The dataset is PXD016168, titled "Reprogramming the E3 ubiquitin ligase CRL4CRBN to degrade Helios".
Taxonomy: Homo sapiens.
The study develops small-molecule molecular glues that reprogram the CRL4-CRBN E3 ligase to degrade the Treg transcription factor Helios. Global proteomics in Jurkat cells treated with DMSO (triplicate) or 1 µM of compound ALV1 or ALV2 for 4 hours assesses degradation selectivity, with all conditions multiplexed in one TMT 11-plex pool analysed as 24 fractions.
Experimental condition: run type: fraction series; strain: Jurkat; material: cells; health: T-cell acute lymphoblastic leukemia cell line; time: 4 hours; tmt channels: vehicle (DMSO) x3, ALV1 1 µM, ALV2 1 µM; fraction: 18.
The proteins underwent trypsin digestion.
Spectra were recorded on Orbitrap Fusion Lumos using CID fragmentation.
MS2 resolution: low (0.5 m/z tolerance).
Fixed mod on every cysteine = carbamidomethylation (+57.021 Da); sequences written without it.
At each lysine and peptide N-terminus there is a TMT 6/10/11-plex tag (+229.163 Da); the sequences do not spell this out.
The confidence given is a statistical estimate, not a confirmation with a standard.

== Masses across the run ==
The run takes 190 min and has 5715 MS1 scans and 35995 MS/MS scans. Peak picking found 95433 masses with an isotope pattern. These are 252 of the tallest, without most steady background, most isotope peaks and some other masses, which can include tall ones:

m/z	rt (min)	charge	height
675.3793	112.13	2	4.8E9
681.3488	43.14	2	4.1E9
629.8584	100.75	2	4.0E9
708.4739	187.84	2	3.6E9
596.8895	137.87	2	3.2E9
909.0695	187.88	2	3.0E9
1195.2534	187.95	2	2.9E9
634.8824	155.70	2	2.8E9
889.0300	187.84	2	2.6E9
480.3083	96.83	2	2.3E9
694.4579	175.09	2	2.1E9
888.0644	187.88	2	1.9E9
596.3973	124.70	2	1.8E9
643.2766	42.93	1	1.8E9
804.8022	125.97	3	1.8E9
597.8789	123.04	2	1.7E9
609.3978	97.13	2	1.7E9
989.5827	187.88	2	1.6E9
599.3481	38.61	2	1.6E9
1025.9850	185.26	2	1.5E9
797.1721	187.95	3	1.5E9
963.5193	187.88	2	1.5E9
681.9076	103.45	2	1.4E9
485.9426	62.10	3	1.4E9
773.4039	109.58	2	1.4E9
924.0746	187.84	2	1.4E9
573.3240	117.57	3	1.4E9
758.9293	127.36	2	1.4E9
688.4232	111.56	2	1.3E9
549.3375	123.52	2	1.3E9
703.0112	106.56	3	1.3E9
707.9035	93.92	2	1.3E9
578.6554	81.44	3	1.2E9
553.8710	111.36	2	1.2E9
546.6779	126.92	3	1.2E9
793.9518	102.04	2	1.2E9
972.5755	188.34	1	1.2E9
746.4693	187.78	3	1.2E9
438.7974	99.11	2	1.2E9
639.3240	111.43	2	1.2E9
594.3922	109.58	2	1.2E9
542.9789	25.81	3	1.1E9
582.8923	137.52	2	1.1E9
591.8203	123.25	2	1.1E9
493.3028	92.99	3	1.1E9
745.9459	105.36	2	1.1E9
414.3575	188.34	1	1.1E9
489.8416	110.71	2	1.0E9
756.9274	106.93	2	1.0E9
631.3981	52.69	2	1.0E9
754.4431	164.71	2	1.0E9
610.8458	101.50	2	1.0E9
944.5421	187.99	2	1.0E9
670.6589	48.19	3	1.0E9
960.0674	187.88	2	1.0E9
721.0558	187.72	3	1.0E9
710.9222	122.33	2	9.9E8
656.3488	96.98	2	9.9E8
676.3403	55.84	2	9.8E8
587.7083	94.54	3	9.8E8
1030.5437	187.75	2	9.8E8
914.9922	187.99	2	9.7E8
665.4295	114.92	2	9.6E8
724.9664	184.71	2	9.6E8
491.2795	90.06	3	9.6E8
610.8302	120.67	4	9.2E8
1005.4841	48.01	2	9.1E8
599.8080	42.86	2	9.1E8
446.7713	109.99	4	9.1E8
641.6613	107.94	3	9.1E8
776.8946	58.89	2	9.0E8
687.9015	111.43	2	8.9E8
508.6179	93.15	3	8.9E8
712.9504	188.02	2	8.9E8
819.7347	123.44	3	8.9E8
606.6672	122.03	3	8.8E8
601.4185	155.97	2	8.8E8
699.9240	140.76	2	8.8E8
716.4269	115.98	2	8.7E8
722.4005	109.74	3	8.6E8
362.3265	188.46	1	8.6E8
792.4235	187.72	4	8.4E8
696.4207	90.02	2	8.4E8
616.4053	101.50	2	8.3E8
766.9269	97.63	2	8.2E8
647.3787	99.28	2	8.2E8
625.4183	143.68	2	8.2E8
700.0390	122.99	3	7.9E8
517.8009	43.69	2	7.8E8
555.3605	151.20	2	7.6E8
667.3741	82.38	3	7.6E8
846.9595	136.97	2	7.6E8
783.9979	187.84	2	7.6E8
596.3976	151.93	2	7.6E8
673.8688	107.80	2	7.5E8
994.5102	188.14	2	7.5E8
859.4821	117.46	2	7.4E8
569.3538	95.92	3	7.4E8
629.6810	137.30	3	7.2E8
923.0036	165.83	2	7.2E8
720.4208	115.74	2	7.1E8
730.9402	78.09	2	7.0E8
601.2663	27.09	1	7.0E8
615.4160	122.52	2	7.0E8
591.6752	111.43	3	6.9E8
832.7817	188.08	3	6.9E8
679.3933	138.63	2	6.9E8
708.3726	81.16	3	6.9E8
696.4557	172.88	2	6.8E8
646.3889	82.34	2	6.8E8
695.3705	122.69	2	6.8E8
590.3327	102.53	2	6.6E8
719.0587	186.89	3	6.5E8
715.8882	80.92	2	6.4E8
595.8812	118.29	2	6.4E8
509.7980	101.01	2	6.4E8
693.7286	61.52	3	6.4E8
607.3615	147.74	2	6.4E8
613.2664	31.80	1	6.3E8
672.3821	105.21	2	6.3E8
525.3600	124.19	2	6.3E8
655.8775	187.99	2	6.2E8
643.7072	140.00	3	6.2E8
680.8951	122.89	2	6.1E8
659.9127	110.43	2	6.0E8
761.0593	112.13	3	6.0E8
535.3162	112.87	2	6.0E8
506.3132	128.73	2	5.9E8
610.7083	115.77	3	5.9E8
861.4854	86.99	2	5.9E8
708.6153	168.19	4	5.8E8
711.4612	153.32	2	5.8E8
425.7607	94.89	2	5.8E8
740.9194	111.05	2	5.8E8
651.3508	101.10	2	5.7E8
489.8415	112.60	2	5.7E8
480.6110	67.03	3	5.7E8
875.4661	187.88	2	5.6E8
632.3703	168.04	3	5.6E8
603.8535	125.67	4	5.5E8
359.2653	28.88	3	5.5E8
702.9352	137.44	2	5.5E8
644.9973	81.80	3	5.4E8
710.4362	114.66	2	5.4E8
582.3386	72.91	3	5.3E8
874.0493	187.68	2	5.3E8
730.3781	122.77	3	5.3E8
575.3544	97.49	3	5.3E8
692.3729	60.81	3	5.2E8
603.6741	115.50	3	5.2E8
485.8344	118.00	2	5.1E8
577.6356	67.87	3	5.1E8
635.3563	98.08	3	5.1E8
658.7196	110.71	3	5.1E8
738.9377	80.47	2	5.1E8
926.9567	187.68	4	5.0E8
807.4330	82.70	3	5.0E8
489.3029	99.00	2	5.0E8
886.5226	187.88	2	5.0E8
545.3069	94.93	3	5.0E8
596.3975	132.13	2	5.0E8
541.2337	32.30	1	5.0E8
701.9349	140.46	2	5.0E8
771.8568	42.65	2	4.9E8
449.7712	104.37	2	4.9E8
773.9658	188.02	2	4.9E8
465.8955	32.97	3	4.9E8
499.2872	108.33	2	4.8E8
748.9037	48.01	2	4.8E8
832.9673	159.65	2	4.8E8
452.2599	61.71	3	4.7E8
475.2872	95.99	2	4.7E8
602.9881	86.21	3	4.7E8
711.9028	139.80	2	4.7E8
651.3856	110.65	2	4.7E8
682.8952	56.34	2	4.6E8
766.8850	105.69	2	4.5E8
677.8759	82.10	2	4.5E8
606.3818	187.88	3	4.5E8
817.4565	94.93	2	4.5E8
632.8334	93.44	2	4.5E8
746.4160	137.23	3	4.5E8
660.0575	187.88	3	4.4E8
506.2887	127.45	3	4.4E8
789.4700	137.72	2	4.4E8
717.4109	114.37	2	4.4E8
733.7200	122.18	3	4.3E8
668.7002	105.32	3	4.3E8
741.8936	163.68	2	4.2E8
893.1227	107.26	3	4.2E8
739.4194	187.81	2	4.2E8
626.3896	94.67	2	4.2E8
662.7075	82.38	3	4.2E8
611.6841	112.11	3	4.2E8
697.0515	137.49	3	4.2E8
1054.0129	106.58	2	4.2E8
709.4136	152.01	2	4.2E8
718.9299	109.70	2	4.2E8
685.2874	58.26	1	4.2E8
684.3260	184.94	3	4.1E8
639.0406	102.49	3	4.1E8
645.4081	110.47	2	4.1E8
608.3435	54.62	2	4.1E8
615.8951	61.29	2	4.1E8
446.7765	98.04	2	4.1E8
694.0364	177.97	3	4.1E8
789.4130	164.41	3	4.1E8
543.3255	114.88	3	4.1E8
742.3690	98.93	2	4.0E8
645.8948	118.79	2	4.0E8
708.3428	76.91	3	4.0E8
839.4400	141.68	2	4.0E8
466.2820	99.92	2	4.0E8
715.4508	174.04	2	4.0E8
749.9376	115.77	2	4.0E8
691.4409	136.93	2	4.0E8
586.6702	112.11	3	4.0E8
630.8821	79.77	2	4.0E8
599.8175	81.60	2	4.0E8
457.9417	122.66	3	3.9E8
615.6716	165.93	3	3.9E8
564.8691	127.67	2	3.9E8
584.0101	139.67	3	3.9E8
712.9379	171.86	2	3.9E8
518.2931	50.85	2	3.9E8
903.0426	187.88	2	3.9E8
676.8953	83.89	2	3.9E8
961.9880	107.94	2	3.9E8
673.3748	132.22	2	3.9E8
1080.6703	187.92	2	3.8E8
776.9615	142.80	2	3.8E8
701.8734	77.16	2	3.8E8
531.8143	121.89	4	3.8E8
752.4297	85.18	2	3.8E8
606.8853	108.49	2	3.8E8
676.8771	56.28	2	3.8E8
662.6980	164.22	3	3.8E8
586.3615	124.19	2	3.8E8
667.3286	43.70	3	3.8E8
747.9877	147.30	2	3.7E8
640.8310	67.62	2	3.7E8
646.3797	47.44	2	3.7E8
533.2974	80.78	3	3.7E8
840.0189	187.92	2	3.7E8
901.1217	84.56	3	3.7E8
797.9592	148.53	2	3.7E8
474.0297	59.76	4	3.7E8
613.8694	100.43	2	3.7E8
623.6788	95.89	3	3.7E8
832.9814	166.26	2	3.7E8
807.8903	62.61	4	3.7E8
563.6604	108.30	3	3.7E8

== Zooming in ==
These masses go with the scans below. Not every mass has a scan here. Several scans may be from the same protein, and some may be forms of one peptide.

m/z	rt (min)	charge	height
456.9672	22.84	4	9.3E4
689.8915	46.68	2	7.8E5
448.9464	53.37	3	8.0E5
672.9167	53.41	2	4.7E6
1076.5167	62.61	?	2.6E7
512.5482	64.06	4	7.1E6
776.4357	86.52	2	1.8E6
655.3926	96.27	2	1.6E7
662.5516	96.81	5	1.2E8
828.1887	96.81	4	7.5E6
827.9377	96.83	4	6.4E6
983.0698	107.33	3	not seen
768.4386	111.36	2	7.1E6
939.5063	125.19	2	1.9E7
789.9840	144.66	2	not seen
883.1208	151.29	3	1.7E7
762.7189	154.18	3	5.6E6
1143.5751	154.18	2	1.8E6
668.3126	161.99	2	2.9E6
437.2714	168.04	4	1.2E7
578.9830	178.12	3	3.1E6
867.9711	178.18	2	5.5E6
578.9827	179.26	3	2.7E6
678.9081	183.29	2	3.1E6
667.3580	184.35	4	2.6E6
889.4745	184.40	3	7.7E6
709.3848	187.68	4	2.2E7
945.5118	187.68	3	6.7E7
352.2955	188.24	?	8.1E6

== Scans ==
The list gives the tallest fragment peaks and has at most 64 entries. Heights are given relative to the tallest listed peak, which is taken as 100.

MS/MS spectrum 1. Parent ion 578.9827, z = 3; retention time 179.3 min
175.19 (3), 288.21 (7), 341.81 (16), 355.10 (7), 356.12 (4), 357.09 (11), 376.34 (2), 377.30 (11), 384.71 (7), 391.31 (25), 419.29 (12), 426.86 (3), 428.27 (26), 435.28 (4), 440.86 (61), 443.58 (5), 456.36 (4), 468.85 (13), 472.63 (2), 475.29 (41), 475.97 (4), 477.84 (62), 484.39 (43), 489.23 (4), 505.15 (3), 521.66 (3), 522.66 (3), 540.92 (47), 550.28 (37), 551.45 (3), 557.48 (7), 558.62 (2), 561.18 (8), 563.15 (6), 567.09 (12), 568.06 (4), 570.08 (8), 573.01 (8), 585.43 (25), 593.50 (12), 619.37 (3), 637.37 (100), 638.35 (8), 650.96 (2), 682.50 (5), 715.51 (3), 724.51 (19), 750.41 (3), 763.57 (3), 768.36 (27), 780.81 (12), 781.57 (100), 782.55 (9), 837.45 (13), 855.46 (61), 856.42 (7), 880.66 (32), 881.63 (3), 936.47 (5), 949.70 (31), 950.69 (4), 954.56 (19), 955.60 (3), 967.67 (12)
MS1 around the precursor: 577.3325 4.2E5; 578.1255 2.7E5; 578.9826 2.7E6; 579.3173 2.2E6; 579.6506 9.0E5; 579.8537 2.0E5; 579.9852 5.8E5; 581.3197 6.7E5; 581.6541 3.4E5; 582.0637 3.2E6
Assignments: y1 +R at 175.19; y2 +L at 288.21; y3 +M(ox) at 435.28; y4 +D at 550.28; y5 +S at 637.37; y6 +M at 768.36; y6 2+ at 384.71; y7 +S at 855.46; y7 2+ at 428.27; y8 +V at 954.56; y8 2+ at 477.84; b2 +LL at 456.36; b3 +E at 585.43; b4 +P at 682.50; b4 2+ at 341.81; b5 +V at 781.57; b5 2+ at 391.31; b6 +V at 880.66; b6 2+ at 440.86; b7 +S at 967.67; b7 2+ at 484.39; b9 2+ +MS at 593.50; b10 2+ +D at 650.96; b11 2+ +M(ox) at 724.51; b12 2+ +L at 780.81; y5-H2O at 619.37; y6-H2O at 750.41; y7-H2O at 837.45; y7-H2O 2+ at 419.29; y8-H2O at 936.47; y8-H2O 2+ at 468.85; b5-H2O at 763.57; b7-H2O at 949.70; b7-H2O 2+ at 475.29; b8-H2O 2+ at 540.92; b11-H2O 2+ at 715.51; a3 at 557.48; y4 13C at 551.45; y5 13C at 638.35; b5 13C at 782.55; y7 13C at 856.42; b6 13C at 881.63; b7-H2O 13C at 950.69; y8 13C at 955.60
First choice: LLEPVVSMSDM(ox)LR (99%)
Protein: Vacuolar protein sorting-associated protein 4B (VPS4B, O75351)

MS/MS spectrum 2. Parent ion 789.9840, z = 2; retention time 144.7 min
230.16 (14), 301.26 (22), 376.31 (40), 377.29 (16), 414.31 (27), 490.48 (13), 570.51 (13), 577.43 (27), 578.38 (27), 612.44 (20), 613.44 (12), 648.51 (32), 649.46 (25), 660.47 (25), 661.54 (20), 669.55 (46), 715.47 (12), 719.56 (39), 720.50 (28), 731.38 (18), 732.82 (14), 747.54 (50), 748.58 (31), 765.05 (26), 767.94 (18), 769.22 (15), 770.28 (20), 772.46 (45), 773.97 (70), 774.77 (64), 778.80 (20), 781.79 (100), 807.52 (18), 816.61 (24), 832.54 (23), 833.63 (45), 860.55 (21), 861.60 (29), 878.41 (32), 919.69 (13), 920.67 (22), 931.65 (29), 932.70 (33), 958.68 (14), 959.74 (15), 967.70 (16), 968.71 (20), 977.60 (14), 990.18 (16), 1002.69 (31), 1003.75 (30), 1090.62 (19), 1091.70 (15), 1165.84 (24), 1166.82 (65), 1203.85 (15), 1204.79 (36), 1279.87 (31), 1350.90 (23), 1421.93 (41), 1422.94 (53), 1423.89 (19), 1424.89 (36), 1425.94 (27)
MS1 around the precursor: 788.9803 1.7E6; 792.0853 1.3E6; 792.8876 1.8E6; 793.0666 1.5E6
Assignments: y1 +K at 376.31; y4 +GNL at 660.47; y5 +S at 747.54; y6 +L at 860.55; y7 +A at 931.65; y8 +A at 1002.69; y9 +Y at 1165.84; b1 +A at 301.26; b2 +I at 414.31; b3 +Y at 577.43; b4 +A at 648.51; b5 +A at 719.56; b6 +L at 832.54; b7 +S at 919.69; b9 +GN at 1090.62; b10 +L at 1203.85; b8-H2O at 958.68; y5 13C at 748.58; b9 13C at 1091.70
First choice: AIYAALSGNLK (99%)
Protein: Nuclear pore complex protein Nup107 (NUP107, P57740)

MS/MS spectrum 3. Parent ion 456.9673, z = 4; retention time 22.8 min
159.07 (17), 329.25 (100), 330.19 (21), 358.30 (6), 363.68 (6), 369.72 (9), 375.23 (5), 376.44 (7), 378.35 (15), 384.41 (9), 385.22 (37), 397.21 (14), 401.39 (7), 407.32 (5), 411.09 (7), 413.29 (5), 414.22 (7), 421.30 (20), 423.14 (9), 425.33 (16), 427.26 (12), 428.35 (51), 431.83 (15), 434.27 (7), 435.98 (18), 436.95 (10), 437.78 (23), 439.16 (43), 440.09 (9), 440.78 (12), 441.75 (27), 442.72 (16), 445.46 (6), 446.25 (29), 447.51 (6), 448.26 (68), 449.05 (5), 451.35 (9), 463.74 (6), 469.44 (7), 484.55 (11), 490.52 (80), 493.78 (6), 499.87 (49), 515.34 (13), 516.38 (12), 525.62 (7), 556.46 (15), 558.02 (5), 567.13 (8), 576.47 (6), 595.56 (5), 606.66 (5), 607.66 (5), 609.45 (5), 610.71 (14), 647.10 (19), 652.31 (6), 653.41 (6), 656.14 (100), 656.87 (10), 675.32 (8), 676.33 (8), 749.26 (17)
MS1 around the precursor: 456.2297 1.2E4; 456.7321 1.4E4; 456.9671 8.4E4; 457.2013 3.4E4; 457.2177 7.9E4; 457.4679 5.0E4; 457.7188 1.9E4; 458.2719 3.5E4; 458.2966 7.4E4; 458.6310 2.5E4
Assignments: y3 +PGR at 329.25; y4 +W at 515.34; y5 +C at 675.32; y7 2+ +TT at 439.16; y9 2+ +PH at 556.46; y11 3+ +SH at 446.25; b2 +ME at 490.52; b8 3+ at 384.41; b9 2+ +C at 656.14; b9 3+ at 437.78; b10 2+ +W at 749.26; b10 3+ at 499.87; imm(W) at 159.07
First choice: MESHPHTTCWPGR (85%)
Protein: Citron Rho-interacting kinase (CIT, O14578)

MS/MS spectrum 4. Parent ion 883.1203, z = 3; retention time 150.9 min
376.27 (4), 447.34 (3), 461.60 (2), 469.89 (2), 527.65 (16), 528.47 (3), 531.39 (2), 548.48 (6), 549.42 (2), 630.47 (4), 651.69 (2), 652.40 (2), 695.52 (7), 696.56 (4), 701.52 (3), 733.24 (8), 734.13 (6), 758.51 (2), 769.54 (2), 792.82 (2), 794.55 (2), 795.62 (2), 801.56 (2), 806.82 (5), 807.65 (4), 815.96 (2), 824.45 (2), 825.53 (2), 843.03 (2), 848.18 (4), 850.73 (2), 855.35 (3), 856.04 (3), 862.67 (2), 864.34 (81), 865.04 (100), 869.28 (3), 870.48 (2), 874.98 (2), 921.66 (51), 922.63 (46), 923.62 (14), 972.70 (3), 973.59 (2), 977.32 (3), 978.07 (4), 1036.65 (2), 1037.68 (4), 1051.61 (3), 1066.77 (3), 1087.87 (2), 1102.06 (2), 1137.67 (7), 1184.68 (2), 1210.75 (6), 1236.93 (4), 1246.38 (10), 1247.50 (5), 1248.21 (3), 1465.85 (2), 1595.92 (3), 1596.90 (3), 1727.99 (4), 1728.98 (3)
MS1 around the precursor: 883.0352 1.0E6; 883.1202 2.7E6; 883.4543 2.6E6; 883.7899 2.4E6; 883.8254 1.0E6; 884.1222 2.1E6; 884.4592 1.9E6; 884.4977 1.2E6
Assignments: y1 +K at 376.27; y2 +A at 447.34; y3 +T at 548.48; y6 +PEF at 921.66; b7 2+ at 469.89; b8 2+ +D at 527.65; b10 2+ +TF at 651.69; b11 2+ +Y at 733.24; b13 2+ +FD at 864.34; b15 2+ +PE at 977.32; y3-NH3 at 531.39; b9-NH3 at 1137.67; y3 13C at 549.42
First choice: PATGRPEDTFYFDPEFTAK (99%)
Protein: Ribosomal protein S6 kinase alpha-3 (RPS6KA3, P51812)

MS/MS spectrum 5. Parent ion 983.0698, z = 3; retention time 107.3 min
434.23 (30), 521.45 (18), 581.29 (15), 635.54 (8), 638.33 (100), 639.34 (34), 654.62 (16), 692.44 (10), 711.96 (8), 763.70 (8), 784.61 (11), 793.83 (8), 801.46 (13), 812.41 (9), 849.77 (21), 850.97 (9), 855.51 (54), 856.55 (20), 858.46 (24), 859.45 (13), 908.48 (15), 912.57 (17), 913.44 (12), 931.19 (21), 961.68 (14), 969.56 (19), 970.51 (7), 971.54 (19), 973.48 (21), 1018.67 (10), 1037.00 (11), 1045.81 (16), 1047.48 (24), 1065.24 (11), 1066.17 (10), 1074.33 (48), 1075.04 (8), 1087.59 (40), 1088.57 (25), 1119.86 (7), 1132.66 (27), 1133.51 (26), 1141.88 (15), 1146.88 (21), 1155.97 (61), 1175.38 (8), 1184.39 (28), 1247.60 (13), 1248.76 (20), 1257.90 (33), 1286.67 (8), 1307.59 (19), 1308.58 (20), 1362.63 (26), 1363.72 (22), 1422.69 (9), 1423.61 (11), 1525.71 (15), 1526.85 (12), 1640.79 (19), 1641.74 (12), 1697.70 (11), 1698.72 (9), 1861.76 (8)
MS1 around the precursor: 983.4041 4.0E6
Assignments: y4 at 434.23; y5 +F at 581.29; y6 +G at 638.33; y7 +Y at 801.46; y8 +G at 858.46; y9 +D at 973.48; y10 +N at 1087.59; y12 +GY at 1307.59; y12 2+ at 654.62; y13 +N(deam) at 1422.69; y13 2+ at 711.96; y16 2+ +DDY at 908.48; y18 2+ +GY at 1018.67; b3 +GAY at 521.45; b5 +GG at 635.54; b6 +G at 692.44; b7 +Y at 855.51; b8 +G at 912.57; b9 +G at 969.56; b10 +Y at 1132.66; b11 +D at 1247.60; b12 +D at 1362.63; b13 +Y at 1525.71; b13 2+ at 763.70; b14 +N(deam) at 1640.79; b15 +G at 1697.70; b15 2+ at 849.77; b16 2+ +Y at 931.19; b18 2+ +ND at 1045.81; b19 2+ +G at 1074.33; b21 2+ +YG at 1184.39; b22 2+ +F at 1257.90; b19-H2O 2+ at 1065.24; b22-H2O 2+ at 1248.76; y6 13C at 639.34; b7 13C at 856.55; y8 13C at 859.45; b8 13C at 913.44; b9 13C at 970.51; y10 13C at 1088.57; b12 13C at 1363.72; b13 13C at 1526.85; b14 13C at 1641.74; b15 13C at 1698.72
First choice: GAYGGGYGGYDDYN(deam)GYNDGYGFGSDR (95%)
Protein: Heterogeneous nuclear ribonucleoprotein H (HNRNPH1, P31943)

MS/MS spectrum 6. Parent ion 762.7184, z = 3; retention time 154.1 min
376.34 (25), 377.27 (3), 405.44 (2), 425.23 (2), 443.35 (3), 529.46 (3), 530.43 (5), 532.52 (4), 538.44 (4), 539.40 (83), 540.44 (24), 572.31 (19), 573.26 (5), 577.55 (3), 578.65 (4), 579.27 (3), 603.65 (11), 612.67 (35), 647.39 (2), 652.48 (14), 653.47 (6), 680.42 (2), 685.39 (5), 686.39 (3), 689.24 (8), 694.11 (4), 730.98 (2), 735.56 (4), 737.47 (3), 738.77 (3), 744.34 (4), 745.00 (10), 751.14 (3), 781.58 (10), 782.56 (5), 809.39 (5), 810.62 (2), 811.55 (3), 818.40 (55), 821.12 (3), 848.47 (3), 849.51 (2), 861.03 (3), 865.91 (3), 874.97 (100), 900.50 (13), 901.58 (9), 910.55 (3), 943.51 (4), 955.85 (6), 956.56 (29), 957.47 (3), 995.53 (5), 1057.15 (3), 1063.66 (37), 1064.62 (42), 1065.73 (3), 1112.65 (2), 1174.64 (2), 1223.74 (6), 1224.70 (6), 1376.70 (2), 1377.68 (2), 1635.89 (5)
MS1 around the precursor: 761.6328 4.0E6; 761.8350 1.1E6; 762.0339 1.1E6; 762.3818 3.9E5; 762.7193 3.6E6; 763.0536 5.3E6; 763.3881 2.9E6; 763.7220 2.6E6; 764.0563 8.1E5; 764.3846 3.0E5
Assignments: y1 +K at 376.34; y2 +Y at 539.40; y3 +I at 652.48; y4 +E at 781.58; y5 +E at 910.55; y8 +PDT at 1223.74; y8 2+ at 612.67; y9 2+ +Y at 694.11; b3 +ALY at 577.55; b4 +C at 737.47; b5 +Y at 900.50; b6 +Y at 1063.66; b9 +PDT at 1376.70; y8-H2O 2+ at 603.65; y1 13C at 377.27; y2 13C at 540.44; y3 13C at 653.47; y4 13C at 782.56; b5 13C at 901.58; b9 13C at 1377.68
First choice: ALYCYYPDTEEIYK (99%)
Protein: Calmodulin-regulated spectrin-associated protein 1 (CAMSAP1, Q5T5Y3)

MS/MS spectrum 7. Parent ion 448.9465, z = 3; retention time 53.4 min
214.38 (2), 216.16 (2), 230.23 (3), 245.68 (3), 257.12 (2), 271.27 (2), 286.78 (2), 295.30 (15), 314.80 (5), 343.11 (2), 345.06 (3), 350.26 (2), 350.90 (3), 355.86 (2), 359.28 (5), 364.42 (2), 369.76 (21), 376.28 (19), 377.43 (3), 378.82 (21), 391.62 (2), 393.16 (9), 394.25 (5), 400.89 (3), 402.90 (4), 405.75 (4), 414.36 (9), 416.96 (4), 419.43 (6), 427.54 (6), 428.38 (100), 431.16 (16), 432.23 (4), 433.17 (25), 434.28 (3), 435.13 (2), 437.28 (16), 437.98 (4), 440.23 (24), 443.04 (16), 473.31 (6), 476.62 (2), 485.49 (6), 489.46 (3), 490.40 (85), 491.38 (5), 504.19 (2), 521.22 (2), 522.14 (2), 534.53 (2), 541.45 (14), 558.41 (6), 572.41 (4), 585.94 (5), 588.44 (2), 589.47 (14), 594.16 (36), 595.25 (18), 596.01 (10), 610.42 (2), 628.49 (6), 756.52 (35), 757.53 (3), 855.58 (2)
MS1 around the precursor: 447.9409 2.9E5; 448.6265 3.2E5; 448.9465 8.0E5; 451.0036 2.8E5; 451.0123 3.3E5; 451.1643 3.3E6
Assignments: y1 +K at 376.28; y2 +N at 490.40; y3 +V at 589.47; y3 2+ at 295.30; y5 2+ +SQ at 402.90; b3 +TPL at 541.45; b4 +S at 628.49; b4 2+ at 314.80; b5 +Q at 756.52; b5 2+ at 378.82; b6 +V at 855.58; y3-NH3 at 572.41; b5-H2O 2+ at 369.76; b2 or b6 2+ at 428.38; precursor-H2O 3+ at 443.04; y1 13C at 377.43; y2 13C at 491.38; b5 13C at 757.53
First choice: TPLSQVNK (90%)
Protein: Citron Rho-interacting kinase (CIT, O14578)

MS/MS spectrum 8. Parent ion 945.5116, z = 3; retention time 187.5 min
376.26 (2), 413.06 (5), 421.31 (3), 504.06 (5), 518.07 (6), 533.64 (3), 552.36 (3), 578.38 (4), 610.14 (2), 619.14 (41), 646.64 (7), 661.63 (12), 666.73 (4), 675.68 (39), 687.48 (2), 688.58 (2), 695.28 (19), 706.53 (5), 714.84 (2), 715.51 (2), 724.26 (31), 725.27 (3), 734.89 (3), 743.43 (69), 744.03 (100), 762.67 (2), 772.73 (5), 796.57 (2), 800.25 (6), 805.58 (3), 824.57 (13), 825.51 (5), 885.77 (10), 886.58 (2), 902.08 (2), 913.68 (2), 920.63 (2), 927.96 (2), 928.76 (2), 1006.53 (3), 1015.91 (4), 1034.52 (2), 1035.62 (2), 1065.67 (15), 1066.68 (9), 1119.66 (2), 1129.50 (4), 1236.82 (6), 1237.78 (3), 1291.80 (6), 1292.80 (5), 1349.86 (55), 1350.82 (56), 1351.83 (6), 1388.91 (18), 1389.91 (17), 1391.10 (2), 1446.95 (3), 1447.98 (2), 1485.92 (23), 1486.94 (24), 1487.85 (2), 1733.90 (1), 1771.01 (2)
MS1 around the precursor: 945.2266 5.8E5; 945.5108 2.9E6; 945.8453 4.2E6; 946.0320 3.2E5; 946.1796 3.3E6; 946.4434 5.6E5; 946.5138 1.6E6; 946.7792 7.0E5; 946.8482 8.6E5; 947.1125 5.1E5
Assignments: y1 +K at 376.26; y3 +TT at 578.38; y4 +Q at 706.53; y5 +V at 805.58; y7 2+ +PY at 533.64; y9 +PE at 1291.80; y9 2+ at 646.64; y10 +P at 1388.91; y10 2+ at 695.28; y11 +P at 1485.92; y11 2+ at 743.43; y12 2+ +L at 800.25; b3 +FYF at 687.48; b4 +H at 824.57; b4 2+ at 413.06; b6 2+ +PI at 518.07; b8 +SD at 1236.82; b8 2+ at 619.14; b9 +L at 1349.86; b9 2+ at 675.68; b10 +P at 1446.95; b10 2+ at 724.26; b11 2+ +P at 772.73; b13 2+ +PE at 885.77; b15 2+ +PY at 1015.91; b17 2+ +VQ at 1129.50; b4 13C at 825.51; b8 13C at 1237.78; y9 13C at 1292.80; b9 13C at 1350.82; y10 13C at 1389.91; b10 13C at 1447.98; y11 13C at 1486.94
First choice: FYFHPISDLPPPEPYVQTTK (99%)
Protein: WAS/WASL-interacting protein family member 1 (WIPF1, O43516)

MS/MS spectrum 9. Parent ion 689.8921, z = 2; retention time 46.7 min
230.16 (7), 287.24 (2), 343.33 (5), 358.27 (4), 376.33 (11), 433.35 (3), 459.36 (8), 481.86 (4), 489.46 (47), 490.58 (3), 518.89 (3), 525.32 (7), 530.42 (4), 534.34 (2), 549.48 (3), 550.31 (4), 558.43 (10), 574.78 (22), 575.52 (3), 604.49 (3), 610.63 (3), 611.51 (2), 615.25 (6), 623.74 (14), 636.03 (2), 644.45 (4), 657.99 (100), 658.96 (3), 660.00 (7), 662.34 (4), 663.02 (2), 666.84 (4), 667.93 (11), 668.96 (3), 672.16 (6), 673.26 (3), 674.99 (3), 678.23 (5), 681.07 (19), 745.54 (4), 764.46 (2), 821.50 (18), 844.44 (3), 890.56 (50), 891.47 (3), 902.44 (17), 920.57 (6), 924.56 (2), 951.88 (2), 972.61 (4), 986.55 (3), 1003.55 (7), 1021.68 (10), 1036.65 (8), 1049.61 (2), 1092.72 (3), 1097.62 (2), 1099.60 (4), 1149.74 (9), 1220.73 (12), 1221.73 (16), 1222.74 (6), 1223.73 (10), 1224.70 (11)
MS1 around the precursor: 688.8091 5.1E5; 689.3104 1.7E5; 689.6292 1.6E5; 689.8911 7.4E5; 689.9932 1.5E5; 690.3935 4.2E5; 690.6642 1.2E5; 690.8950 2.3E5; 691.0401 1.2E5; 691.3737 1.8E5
Assignments: y1 +K at 376.33; y2 +L at 489.46; y3 +D at 604.49; y4 +C at 764.46; y5 +G at 821.50; y6 +V at 920.57; y7 +T at 1021.68; y8 +A at 1092.72; b1 +G at 287.24; b2 +A at 358.27; b3 +T at 459.36; b4 +V at 558.43; b7 +GCD at 890.56; b8 +L at 1003.55; a4 at 530.42; precursor-H2O 2+ at 681.07; y2 13C at 490.58; b7 13C at 891.47
First choice: GATVGCDLK (99%)
Protein: PHD finger protein 11 (PHF11, Q9UIL8)

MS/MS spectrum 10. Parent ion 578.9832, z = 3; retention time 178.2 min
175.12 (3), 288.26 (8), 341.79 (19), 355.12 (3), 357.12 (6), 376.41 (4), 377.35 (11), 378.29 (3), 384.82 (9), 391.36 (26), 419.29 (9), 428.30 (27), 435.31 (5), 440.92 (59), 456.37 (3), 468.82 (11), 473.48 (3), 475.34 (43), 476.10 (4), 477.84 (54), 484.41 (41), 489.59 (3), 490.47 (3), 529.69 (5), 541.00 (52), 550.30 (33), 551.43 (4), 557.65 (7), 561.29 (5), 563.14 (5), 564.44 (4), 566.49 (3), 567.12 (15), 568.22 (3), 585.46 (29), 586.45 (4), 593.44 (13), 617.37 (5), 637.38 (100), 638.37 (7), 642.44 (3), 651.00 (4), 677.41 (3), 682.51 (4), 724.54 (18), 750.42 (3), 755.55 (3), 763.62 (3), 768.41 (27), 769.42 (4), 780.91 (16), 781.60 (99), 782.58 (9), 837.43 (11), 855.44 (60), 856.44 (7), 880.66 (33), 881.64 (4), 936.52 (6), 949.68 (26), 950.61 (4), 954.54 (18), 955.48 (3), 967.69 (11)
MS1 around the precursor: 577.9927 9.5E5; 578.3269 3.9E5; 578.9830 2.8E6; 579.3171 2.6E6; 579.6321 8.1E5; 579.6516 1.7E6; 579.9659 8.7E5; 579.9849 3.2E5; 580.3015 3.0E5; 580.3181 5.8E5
The same precursor as scan 1. Shared peaks include that scan's y4, y5, y6, y6 2+, y7, y7 2+, y8 and y8 2+.
Assignments: y1 +R at 175.12; y2 +L at 288.26; y3 +M(ox) at 435.31; y4 +D at 550.30; y5 +S at 637.38; y6 +M at 768.41; y6 2+ at 384.82; y7 +S at 855.44; y7 2+ at 428.30; y8 +V at 954.54; y8 2+ at 477.84; b2 +LL at 456.37; b3 +E at 585.46; b4 +P at 682.51; b4 2+ at 341.79; b5 +V at 781.60; b5 2+ at 391.36; b6 +V at 880.66; b6 2+ at 440.92; b7 +S at 967.69; b7 2+ at 484.41; b9 2+ +MS at 593.44; b10 2+ +D at 651.00; b11 2+ +M(ox) at 724.54; b12 2+ +L at 780.91; y6-H2O at 750.42; y7-H2O at 837.43; y7-H2O 2+ at 419.29; y8-H2O at 936.52; y8-H2O 2+ at 468.82; b5-H2O at 763.62; b7-H2O at 949.68; b7-H2O 2+ at 475.34; b8-H2O 2+ at 541.00; y4 13C at 551.43; b3 13C at 586.45; y5 13C at 638.37; y6 13C at 769.42; b5 13C at 782.58; y7 13C at 856.44; b6 13C at 881.64; b7-H2O 13C at 950.61; y8 13C at 955.48
First choice: LLEPVVSMSDM(ox)LR (99%)
Protein: Vacuolar protein sorting-associated protein 4B (VPS4B, O75351)

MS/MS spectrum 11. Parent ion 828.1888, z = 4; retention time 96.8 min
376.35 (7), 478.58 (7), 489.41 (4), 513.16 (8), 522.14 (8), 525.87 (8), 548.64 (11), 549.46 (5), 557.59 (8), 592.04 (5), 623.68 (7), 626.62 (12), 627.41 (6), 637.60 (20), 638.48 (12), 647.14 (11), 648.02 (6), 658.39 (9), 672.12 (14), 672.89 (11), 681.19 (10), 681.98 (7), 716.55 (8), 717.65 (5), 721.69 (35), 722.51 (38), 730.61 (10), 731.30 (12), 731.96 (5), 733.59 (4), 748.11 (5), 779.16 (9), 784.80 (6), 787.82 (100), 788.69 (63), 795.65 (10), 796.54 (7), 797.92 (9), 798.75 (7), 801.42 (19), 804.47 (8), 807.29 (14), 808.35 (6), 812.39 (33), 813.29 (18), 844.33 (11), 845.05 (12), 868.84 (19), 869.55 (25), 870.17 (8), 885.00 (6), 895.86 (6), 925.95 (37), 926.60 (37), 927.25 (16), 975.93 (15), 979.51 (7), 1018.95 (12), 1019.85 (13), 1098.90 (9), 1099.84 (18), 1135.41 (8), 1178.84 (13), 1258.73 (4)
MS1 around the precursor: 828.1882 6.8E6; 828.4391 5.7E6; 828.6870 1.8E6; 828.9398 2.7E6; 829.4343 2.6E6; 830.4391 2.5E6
Assignments: y1 +K at 376.35; y2 +L at 489.41; y3 +H at 626.62; y9 2+ at 647.14; y12 2+ +PAL at 787.82; y13 2+ +I at 844.33; y14 2+ +Y at 925.95; y16 2+ +SV at 1018.95; y17 2+ +C at 1098.90; b4 at 658.39; b5 +H at 795.65; b7 2+ +CS at 522.14; b9 2+ +AC at 637.60; b10 2+ +S at 681.19; b11 2+ +V at 730.61; b13 2+ +YI at 868.84
First choice: VETVHCSACSVYIPALHSSVQQHLK as its M+1 isotope (95%)
Protein: DBIRD complex subunit ZNF326 (ZNF326, Q5BKZ1)

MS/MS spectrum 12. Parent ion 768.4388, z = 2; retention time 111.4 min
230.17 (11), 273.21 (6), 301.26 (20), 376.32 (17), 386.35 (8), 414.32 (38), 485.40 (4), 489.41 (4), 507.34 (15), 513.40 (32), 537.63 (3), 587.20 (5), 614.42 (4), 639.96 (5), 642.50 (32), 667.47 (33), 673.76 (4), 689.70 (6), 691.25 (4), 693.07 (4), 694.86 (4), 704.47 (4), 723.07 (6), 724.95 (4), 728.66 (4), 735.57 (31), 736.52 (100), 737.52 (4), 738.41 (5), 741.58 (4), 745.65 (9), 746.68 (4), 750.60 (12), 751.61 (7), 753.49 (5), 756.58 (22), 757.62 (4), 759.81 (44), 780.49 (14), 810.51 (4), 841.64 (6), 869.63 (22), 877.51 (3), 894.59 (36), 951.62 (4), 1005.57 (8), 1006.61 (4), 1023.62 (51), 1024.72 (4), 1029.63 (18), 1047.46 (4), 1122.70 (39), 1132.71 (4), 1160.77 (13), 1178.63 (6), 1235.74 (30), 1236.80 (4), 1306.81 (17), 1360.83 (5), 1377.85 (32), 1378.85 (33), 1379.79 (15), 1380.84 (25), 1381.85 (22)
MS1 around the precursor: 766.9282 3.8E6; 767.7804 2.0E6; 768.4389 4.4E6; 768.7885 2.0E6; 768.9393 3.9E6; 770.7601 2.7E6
Assignments: y1 +K at 376.32; y2 +M at 507.34; y3 +C at 667.47; y4 +L at 780.49; y5 +N at 894.59; y6 +E at 1023.62; y7 +V at 1122.70; y8 +L at 1235.74; b1 +A at 301.26; b2 +L at 414.32; b3 +V at 513.40; b4 +E at 642.50; b5 +N at 756.58; b6 +L at 869.63; b7 +C at 1029.63; b8 +M at 1160.77; y2-H2O at 489.41; y5-NH3 at 877.51; y6-H2O at 1005.57; b5-H2O at 738.41; a1 at 273.21; a2 at 386.35; a3 at 485.40; a4 at 614.42; a6 at 841.64; a8 at 1132.71; precursor-H2O 2+ at 759.81; b5 13C at 757.62; y6 13C at 1024.72; y8 13C at 1236.80
First choice: ALVENLCMK (99%)
Protein: Putative ATP-dependent DNA helicase DDX11-like protein 8 (DDX11L8, A8MPP1) (or a close relative)

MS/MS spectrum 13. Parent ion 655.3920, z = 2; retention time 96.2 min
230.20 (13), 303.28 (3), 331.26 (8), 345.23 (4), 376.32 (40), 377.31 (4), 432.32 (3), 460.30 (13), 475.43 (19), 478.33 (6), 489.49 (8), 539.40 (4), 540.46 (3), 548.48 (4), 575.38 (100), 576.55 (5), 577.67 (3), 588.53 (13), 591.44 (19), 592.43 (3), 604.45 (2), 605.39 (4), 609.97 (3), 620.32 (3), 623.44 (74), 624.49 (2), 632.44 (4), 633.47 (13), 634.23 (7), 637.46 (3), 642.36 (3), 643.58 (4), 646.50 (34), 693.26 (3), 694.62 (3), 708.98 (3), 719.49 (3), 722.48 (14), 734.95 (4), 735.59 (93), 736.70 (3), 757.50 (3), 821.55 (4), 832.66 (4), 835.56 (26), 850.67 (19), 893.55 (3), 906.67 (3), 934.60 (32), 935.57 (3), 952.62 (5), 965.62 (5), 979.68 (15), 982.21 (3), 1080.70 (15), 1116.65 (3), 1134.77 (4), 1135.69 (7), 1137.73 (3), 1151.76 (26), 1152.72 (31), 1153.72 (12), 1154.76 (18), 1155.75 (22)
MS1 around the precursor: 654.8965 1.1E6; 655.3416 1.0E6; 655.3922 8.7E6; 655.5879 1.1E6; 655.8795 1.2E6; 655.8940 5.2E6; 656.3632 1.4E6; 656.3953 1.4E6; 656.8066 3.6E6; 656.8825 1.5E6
Assignments: y1 +K at 376.32; y2 +V at 475.43; y3 +L at 588.53; y4 +F at 735.59; y5 +D at 850.67; y6 +E at 979.68; b1 +T at 331.26; b2 +E at 460.30; b3 +D at 575.38; b4 +F at 722.48; b5 +L at 835.56; b6 +V at 934.60; y5-H2O at 832.66; a1 at 303.28; a2 at 432.32; precursor-H2O 2+ at 646.50; y1 13C at 377.31; b3 13C at 576.55; y4 13C at 736.70; b6 13C at 935.57
First choice: TEDFLVK (99%)
Protein: Calmodulin-regulated spectrin-associated protein 1 (CAMSAP1, Q5T5Y3)

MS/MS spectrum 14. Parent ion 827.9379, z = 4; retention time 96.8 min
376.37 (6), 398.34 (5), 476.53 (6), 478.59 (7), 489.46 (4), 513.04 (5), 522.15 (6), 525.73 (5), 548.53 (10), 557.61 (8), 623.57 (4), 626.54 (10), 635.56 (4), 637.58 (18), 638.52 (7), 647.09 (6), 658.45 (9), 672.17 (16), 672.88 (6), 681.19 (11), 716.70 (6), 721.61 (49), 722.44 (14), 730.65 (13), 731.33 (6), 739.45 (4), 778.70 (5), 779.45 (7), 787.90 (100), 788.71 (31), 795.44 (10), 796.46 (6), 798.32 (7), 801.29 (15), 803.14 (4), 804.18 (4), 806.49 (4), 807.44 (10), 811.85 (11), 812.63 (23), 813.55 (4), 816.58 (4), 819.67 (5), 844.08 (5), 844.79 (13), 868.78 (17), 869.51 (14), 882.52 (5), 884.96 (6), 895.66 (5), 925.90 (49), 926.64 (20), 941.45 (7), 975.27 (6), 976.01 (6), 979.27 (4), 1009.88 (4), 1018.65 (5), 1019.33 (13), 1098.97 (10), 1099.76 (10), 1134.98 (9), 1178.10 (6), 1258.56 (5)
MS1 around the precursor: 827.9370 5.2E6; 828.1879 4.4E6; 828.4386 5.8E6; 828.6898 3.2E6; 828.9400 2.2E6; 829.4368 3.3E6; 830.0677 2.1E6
Assignments: y1 +K at 376.37; y2 +L at 489.46; y3 +H at 626.54; y5 +QQ at 882.52; y12 2+ at 787.90; y13 2+ +I at 844.08; y14 2+ +Y at 925.90; y15 2+ +V at 975.27; y16 2+ +S at 1018.65; y17 2+ +C at 1098.97; b4 at 658.45; b5 +H at 795.44; b5 2+ at 398.34; b9 2+ at 637.58; b10 2+ +S at 681.19; b11 2+ +V at 730.65; b12 2+ +Y at 811.85; b13 2+ +I at 868.78; b11-H2O 2+ at 721.61; b5 13C at 796.46
First choice: VETVHCSACSVYIPALHSSVQQHLK (99%)
Protein: DBIRD complex subunit ZNF326 (ZNF326, Q5BKZ1)

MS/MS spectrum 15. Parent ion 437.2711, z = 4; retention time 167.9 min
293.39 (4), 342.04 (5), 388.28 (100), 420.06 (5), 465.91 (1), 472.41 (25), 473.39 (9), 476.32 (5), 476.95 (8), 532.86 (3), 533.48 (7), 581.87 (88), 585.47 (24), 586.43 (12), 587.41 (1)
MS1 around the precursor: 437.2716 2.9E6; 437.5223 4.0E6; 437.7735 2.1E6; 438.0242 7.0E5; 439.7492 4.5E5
Assignments: y7 2+ at 476.32; y8 2+ +L at 532.86; y9 3+ +P at 388.28; b2 +EL at 472.41; b3 +L at 585.47; b2 13C at 473.39; b3 13C at 586.43
First choice: ELLPLIYHHLLR (90%)
Protein: Treacle protein (TCOF1, Q13428)

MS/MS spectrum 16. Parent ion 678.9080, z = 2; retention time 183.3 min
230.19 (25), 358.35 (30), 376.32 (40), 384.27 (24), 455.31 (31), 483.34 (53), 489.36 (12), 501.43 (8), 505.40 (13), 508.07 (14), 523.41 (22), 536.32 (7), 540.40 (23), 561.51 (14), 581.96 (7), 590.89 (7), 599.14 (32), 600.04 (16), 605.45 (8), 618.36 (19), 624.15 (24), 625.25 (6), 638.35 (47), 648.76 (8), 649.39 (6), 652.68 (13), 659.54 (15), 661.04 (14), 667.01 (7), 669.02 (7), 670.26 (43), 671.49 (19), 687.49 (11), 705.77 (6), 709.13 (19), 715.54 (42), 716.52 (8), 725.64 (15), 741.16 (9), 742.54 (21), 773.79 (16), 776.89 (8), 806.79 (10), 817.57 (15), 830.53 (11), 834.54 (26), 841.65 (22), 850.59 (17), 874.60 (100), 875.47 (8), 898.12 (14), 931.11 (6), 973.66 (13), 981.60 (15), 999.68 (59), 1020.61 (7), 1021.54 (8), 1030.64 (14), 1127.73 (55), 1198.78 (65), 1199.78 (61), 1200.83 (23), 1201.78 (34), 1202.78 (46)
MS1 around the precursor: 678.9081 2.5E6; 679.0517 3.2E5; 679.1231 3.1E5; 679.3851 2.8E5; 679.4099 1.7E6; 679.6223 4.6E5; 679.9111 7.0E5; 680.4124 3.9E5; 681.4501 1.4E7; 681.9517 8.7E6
Assignments: y1 +K at 376.32; y2 +F at 523.41; y4 +FF at 817.57; y5 +G at 874.60; y6 +V at 973.66; y7 +G at 1030.64; b2 +PG at 384.27; b3 +V at 483.34; b4 +G at 540.40; b5 +F at 687.49; b6 +F at 834.54; b7 +F at 981.60; y1-H2O at 358.35; y2-H2O at 505.40; a3 at 455.31; precursor-H2O 2+ at 670.26; y5 13C at 875.47
First choice: PGVGFFFK (99%)
Protein: Calmodulin-regulated spectrin-associated protein 1 (CAMSAP1, Q5T5Y3)

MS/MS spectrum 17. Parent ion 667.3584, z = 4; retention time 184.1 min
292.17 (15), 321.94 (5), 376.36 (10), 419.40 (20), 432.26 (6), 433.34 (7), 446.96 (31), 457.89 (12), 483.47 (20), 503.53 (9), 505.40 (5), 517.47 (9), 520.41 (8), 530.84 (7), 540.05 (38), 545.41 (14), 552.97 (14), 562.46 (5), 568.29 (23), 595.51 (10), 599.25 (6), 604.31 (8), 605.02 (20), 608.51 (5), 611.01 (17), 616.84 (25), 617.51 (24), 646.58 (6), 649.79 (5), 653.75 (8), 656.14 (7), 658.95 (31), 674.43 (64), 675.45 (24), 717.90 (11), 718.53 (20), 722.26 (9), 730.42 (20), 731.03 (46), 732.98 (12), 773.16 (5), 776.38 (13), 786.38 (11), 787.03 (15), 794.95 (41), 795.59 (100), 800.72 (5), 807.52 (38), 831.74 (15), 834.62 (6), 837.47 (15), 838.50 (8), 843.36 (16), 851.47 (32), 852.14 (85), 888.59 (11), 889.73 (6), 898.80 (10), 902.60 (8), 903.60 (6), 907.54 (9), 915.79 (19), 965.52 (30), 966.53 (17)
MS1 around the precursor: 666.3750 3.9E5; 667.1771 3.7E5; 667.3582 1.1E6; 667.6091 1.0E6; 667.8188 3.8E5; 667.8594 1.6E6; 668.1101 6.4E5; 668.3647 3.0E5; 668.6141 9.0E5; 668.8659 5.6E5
Assignments: y1 +K at 376.36; y2 +E at 505.40; y3 2+ +H at 321.94; y5 2+ +YS at 446.96; y6 2+ +L at 503.53; y7 2+ +V at 552.97; y8 2+ +Q at 616.84; y10 2+ +NI at 730.42; y11 2+ +E at 794.95; y12 2+ +L at 851.47; y12 3+ at 568.29; y13 2+ +Q at 915.79; y13 3+ at 611.01; b2 +SD at 432.26; b3 +L at 545.41; b4 +E at 674.43; b5 +Y at 837.47; b6 +Q at 965.52; b7 2+ +L at 540.05; b10 2+ +ENI at 717.90; b12 2+ +QV at 831.74; b11-H2O 2+ at 773.16; b4 13C at 675.45; b5 13C at 838.50; b6 13C at 966.53
First choice: SDLEYQLENIQVLYSHEK (99%)
Protein: Citron Rho-interacting kinase (CIT, O14578)

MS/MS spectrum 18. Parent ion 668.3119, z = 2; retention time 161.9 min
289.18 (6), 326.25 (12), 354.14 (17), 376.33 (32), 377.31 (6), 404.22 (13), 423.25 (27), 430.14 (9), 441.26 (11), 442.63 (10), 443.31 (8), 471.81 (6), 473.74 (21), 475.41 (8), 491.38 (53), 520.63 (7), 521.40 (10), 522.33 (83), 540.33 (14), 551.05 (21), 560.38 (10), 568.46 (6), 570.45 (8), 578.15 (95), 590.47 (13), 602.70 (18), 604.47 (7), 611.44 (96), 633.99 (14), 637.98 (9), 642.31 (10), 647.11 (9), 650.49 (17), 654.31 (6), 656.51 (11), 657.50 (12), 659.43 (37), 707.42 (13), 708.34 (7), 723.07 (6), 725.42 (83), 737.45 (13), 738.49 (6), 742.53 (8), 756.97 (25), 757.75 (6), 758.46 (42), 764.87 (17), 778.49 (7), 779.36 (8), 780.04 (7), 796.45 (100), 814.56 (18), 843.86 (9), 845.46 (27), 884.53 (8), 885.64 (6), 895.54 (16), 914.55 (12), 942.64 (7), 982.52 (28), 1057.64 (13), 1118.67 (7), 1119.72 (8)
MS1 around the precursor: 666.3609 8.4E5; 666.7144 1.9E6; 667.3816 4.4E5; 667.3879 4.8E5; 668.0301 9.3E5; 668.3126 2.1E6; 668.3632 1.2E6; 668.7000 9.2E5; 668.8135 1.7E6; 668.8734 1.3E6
Assignments: nothing assigned
First choice: unidentified

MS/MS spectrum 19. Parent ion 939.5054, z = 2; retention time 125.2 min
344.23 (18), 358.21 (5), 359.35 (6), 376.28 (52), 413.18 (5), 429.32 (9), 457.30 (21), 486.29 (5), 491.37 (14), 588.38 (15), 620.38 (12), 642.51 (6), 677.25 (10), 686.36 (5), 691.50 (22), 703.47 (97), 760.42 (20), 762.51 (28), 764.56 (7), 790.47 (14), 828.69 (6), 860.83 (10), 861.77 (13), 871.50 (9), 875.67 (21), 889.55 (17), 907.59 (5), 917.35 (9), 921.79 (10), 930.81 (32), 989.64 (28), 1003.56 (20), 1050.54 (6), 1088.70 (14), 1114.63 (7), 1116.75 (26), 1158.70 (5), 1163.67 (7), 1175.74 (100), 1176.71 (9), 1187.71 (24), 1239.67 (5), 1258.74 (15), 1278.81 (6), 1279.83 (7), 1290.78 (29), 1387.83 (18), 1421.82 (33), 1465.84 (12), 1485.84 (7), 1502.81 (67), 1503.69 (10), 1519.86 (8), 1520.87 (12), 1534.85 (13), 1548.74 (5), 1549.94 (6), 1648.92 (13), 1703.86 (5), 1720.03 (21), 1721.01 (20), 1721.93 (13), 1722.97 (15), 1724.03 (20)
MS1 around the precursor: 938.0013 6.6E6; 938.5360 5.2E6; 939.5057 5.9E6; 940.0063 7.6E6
Assignments: y1 +K at 376.28; y2 +D at 491.37; y3 +E at 620.38; y4 +A at 691.50; y5 +A at 762.51; y6 +L at 875.67; y7 +N at 989.64; y8 +V at 1088.70; y9 +S at 1175.74; y10 +D at 1290.78; y11 +M at 1421.82; y12 +I at 1534.85; b1 +N at 344.23; b2 +I at 457.30; b3 +M at 588.38; b4 +D at 703.47; b5 +S at 790.47; b6 +V at 889.55; b7 +N at 1003.56; b8 +L at 1116.75; b9 +A at 1187.71; b10 +A at 1258.74; b11 +E at 1387.83; b12 +D at 1502.81; y1-H2O at 358.21; y1-NH3 at 359.35; y7-H2O 2+ at 486.29; y9-NH3 at 1158.70; b4-NH3 at 686.36; b6-H2O at 871.50; b12-NH3 at 1485.84; a2 or y6-H2O 2+ at 429.32; precursor-H2O 2+ at 930.81; y9 13C at 1176.71; b12 13C at 1503.69
First choice: NIMDSVNLAAEDK (99%)
Protein: Mitofusin-1 (MFN1, Q8IWA4)

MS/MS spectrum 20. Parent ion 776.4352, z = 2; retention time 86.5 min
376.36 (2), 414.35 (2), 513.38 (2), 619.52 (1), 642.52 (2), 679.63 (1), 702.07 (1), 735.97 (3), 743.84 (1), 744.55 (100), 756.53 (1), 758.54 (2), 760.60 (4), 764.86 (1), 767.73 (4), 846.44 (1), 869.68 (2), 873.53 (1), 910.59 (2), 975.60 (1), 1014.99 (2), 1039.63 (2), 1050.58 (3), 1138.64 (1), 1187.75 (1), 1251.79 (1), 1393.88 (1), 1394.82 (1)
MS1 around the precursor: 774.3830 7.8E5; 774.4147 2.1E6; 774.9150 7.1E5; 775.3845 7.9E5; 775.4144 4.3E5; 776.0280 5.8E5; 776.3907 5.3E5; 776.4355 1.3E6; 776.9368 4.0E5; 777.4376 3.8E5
Compared with scan 12, the neutral mass is about 15.99 Da heavier. The peaks in common include that scan's b2, b4, b5 and y1. Shifted by that mass: that scan's y6 to 1039.63.
Assignments: y1 +K at 376.36; y6 at 1039.63; b2 +AL at 414.35; b4 +VE at 642.52; b5 +N at 756.53; precursor-H2O 2+ at 767.73
First choice: ALVENLCM(ox)K (90%)
Protein: Putative ATP-dependent DNA helicase DDX11-like protein 8 (DDX11L8, A8MPP1) (or a close relative)

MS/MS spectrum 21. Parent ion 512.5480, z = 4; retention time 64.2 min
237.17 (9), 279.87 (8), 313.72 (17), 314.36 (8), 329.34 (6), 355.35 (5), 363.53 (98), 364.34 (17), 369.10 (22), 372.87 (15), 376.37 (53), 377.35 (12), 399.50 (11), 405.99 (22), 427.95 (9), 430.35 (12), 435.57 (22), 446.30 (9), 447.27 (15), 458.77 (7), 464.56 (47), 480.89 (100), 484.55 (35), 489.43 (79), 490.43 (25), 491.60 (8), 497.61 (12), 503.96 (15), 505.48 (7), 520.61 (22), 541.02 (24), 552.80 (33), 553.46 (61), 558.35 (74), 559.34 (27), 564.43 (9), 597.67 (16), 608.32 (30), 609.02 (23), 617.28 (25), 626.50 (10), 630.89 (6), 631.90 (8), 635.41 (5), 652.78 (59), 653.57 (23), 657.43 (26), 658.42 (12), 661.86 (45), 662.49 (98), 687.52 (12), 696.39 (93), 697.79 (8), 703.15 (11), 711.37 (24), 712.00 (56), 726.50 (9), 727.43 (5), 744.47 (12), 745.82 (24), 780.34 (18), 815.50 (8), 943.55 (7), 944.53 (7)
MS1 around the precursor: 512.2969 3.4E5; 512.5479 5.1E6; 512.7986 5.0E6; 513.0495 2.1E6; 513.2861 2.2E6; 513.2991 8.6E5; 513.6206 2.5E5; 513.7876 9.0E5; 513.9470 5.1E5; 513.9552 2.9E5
Assignments: y1 +K at 376.37; y2 +L at 489.43; y3 +H at 626.50; y3 2+ at 313.72; y4 2+ +V at 363.53; y5 2+ +E at 427.95; y6 2+ +L at 484.55; y7 2+ +H at 552.80; y7 3+ at 369.10; y8 2+ +Q at 617.28; y9 2+ +A at 652.78; y9 3+ at 435.57; y10 2+ +S at 696.39; y10 3+ at 464.56; y11 2+ +V at 745.82; y11 3+ at 497.61; b2 +EA at 430.35; b3 +Q at 558.35; b3 2+ at 279.87; b4 +V at 657.43; b4 2+ at 329.34; b5 +S at 744.47; b6 +A at 815.50; b7 +Q at 943.55; b8 2+ +H at 541.02; b9 2+ +L at 597.67; b10 2+ +E at 661.86; b11 2+ +V at 711.37; b12 2+ +H at 780.34; b12 3+ at 520.61; b5-H2O at 726.50; y1 13C at 377.35; y2 13C at 490.43; b3 13C at 559.34; b4 13C at 658.42
First choice: EAQVSAQHLEVHLK (99%)
Protein: Citron Rho-interacting kinase (CIT, O14578)

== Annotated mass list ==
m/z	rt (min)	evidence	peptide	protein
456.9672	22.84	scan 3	MESHPHTTCWPGR	CIT
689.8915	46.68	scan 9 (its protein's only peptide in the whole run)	GATVGCDLK	PHF11 (rests on one peptide)
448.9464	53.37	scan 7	TPLSQVNK	CIT
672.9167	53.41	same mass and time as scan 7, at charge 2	TPLSQVNK	CIT
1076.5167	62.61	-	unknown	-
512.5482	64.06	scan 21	EAQVSAQHLEVHLK	CIT
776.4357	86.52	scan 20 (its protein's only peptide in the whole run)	ALVENLCM(ox)K	DDX11L8 (or a close relative) (rests on one peptide)
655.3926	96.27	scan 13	TEDFLVK	CAMSAP1
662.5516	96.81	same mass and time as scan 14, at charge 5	VETVHCSACSVYIPALHSSVQQHLK	ZNF326
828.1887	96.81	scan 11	VETVHCSACSVYIPALHSSVQQHLK as its M+1 isotope	ZNF326
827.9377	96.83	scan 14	VETVHCSACSVYIPALHSSVQQHLK	ZNF326
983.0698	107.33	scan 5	GAYGGGYGGYDDYN(deam)GYNDGYGFGSDR	HNRNPH1
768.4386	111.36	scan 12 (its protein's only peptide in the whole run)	ALVENLCMK	DDX11L8 (or a close relative) (rests on one peptide)
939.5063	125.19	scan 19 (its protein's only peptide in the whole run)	NIMDSVNLAAEDK	MFN1 (rests on one peptide)
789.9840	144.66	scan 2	AIYAALSGNLK	NUP107
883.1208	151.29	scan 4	PATGRPEDTFYFDPEFTAK	RPS6KA3
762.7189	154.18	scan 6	ALYCYYPDTEEIYK	CAMSAP1
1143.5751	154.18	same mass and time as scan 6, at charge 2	ALYCYYPDTEEIYK	CAMSAP1
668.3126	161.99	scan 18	unknown	-
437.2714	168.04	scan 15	ELLPLIYHHLLR	TCOF1
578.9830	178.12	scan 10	LLEPVVSMSDM(ox)LR	VPS4B
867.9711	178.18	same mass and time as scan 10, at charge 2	LLEPVVSMSDM(ox)LR	VPS4B
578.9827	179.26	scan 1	LLEPVVSMSDM(ox)LR	VPS4B
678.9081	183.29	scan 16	PGVGFFFK	CAMSAP1
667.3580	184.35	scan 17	SDLEYQLENIQVLYSHEK	CIT
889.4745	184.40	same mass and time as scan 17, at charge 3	SDLEYQLENIQVLYSHEK	CIT
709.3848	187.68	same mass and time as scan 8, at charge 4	FYFHPISDLPPPEPYVQTTK	WIPF1
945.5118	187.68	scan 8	FYFHPISDLPPPEPYVQTTK	WIPF1
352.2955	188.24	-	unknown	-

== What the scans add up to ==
- Scans 3, 7, 17 and 21: 4 peptides of Citron Rho-interacting kinase (CIT, O14578). These scans cover residues 702-715, 1192-1209, 1527-1539 and 2013-2020 of its 2027 residues.
- Scans 6, 13 and 16: 3 peptides of Calmodulin-regulated spectrin-associated protein 1 (CAMSAP1, Q5T5Y3). These scans cover residues 954-960, 1267-1274 and 1525-1538 of its 1602 residues.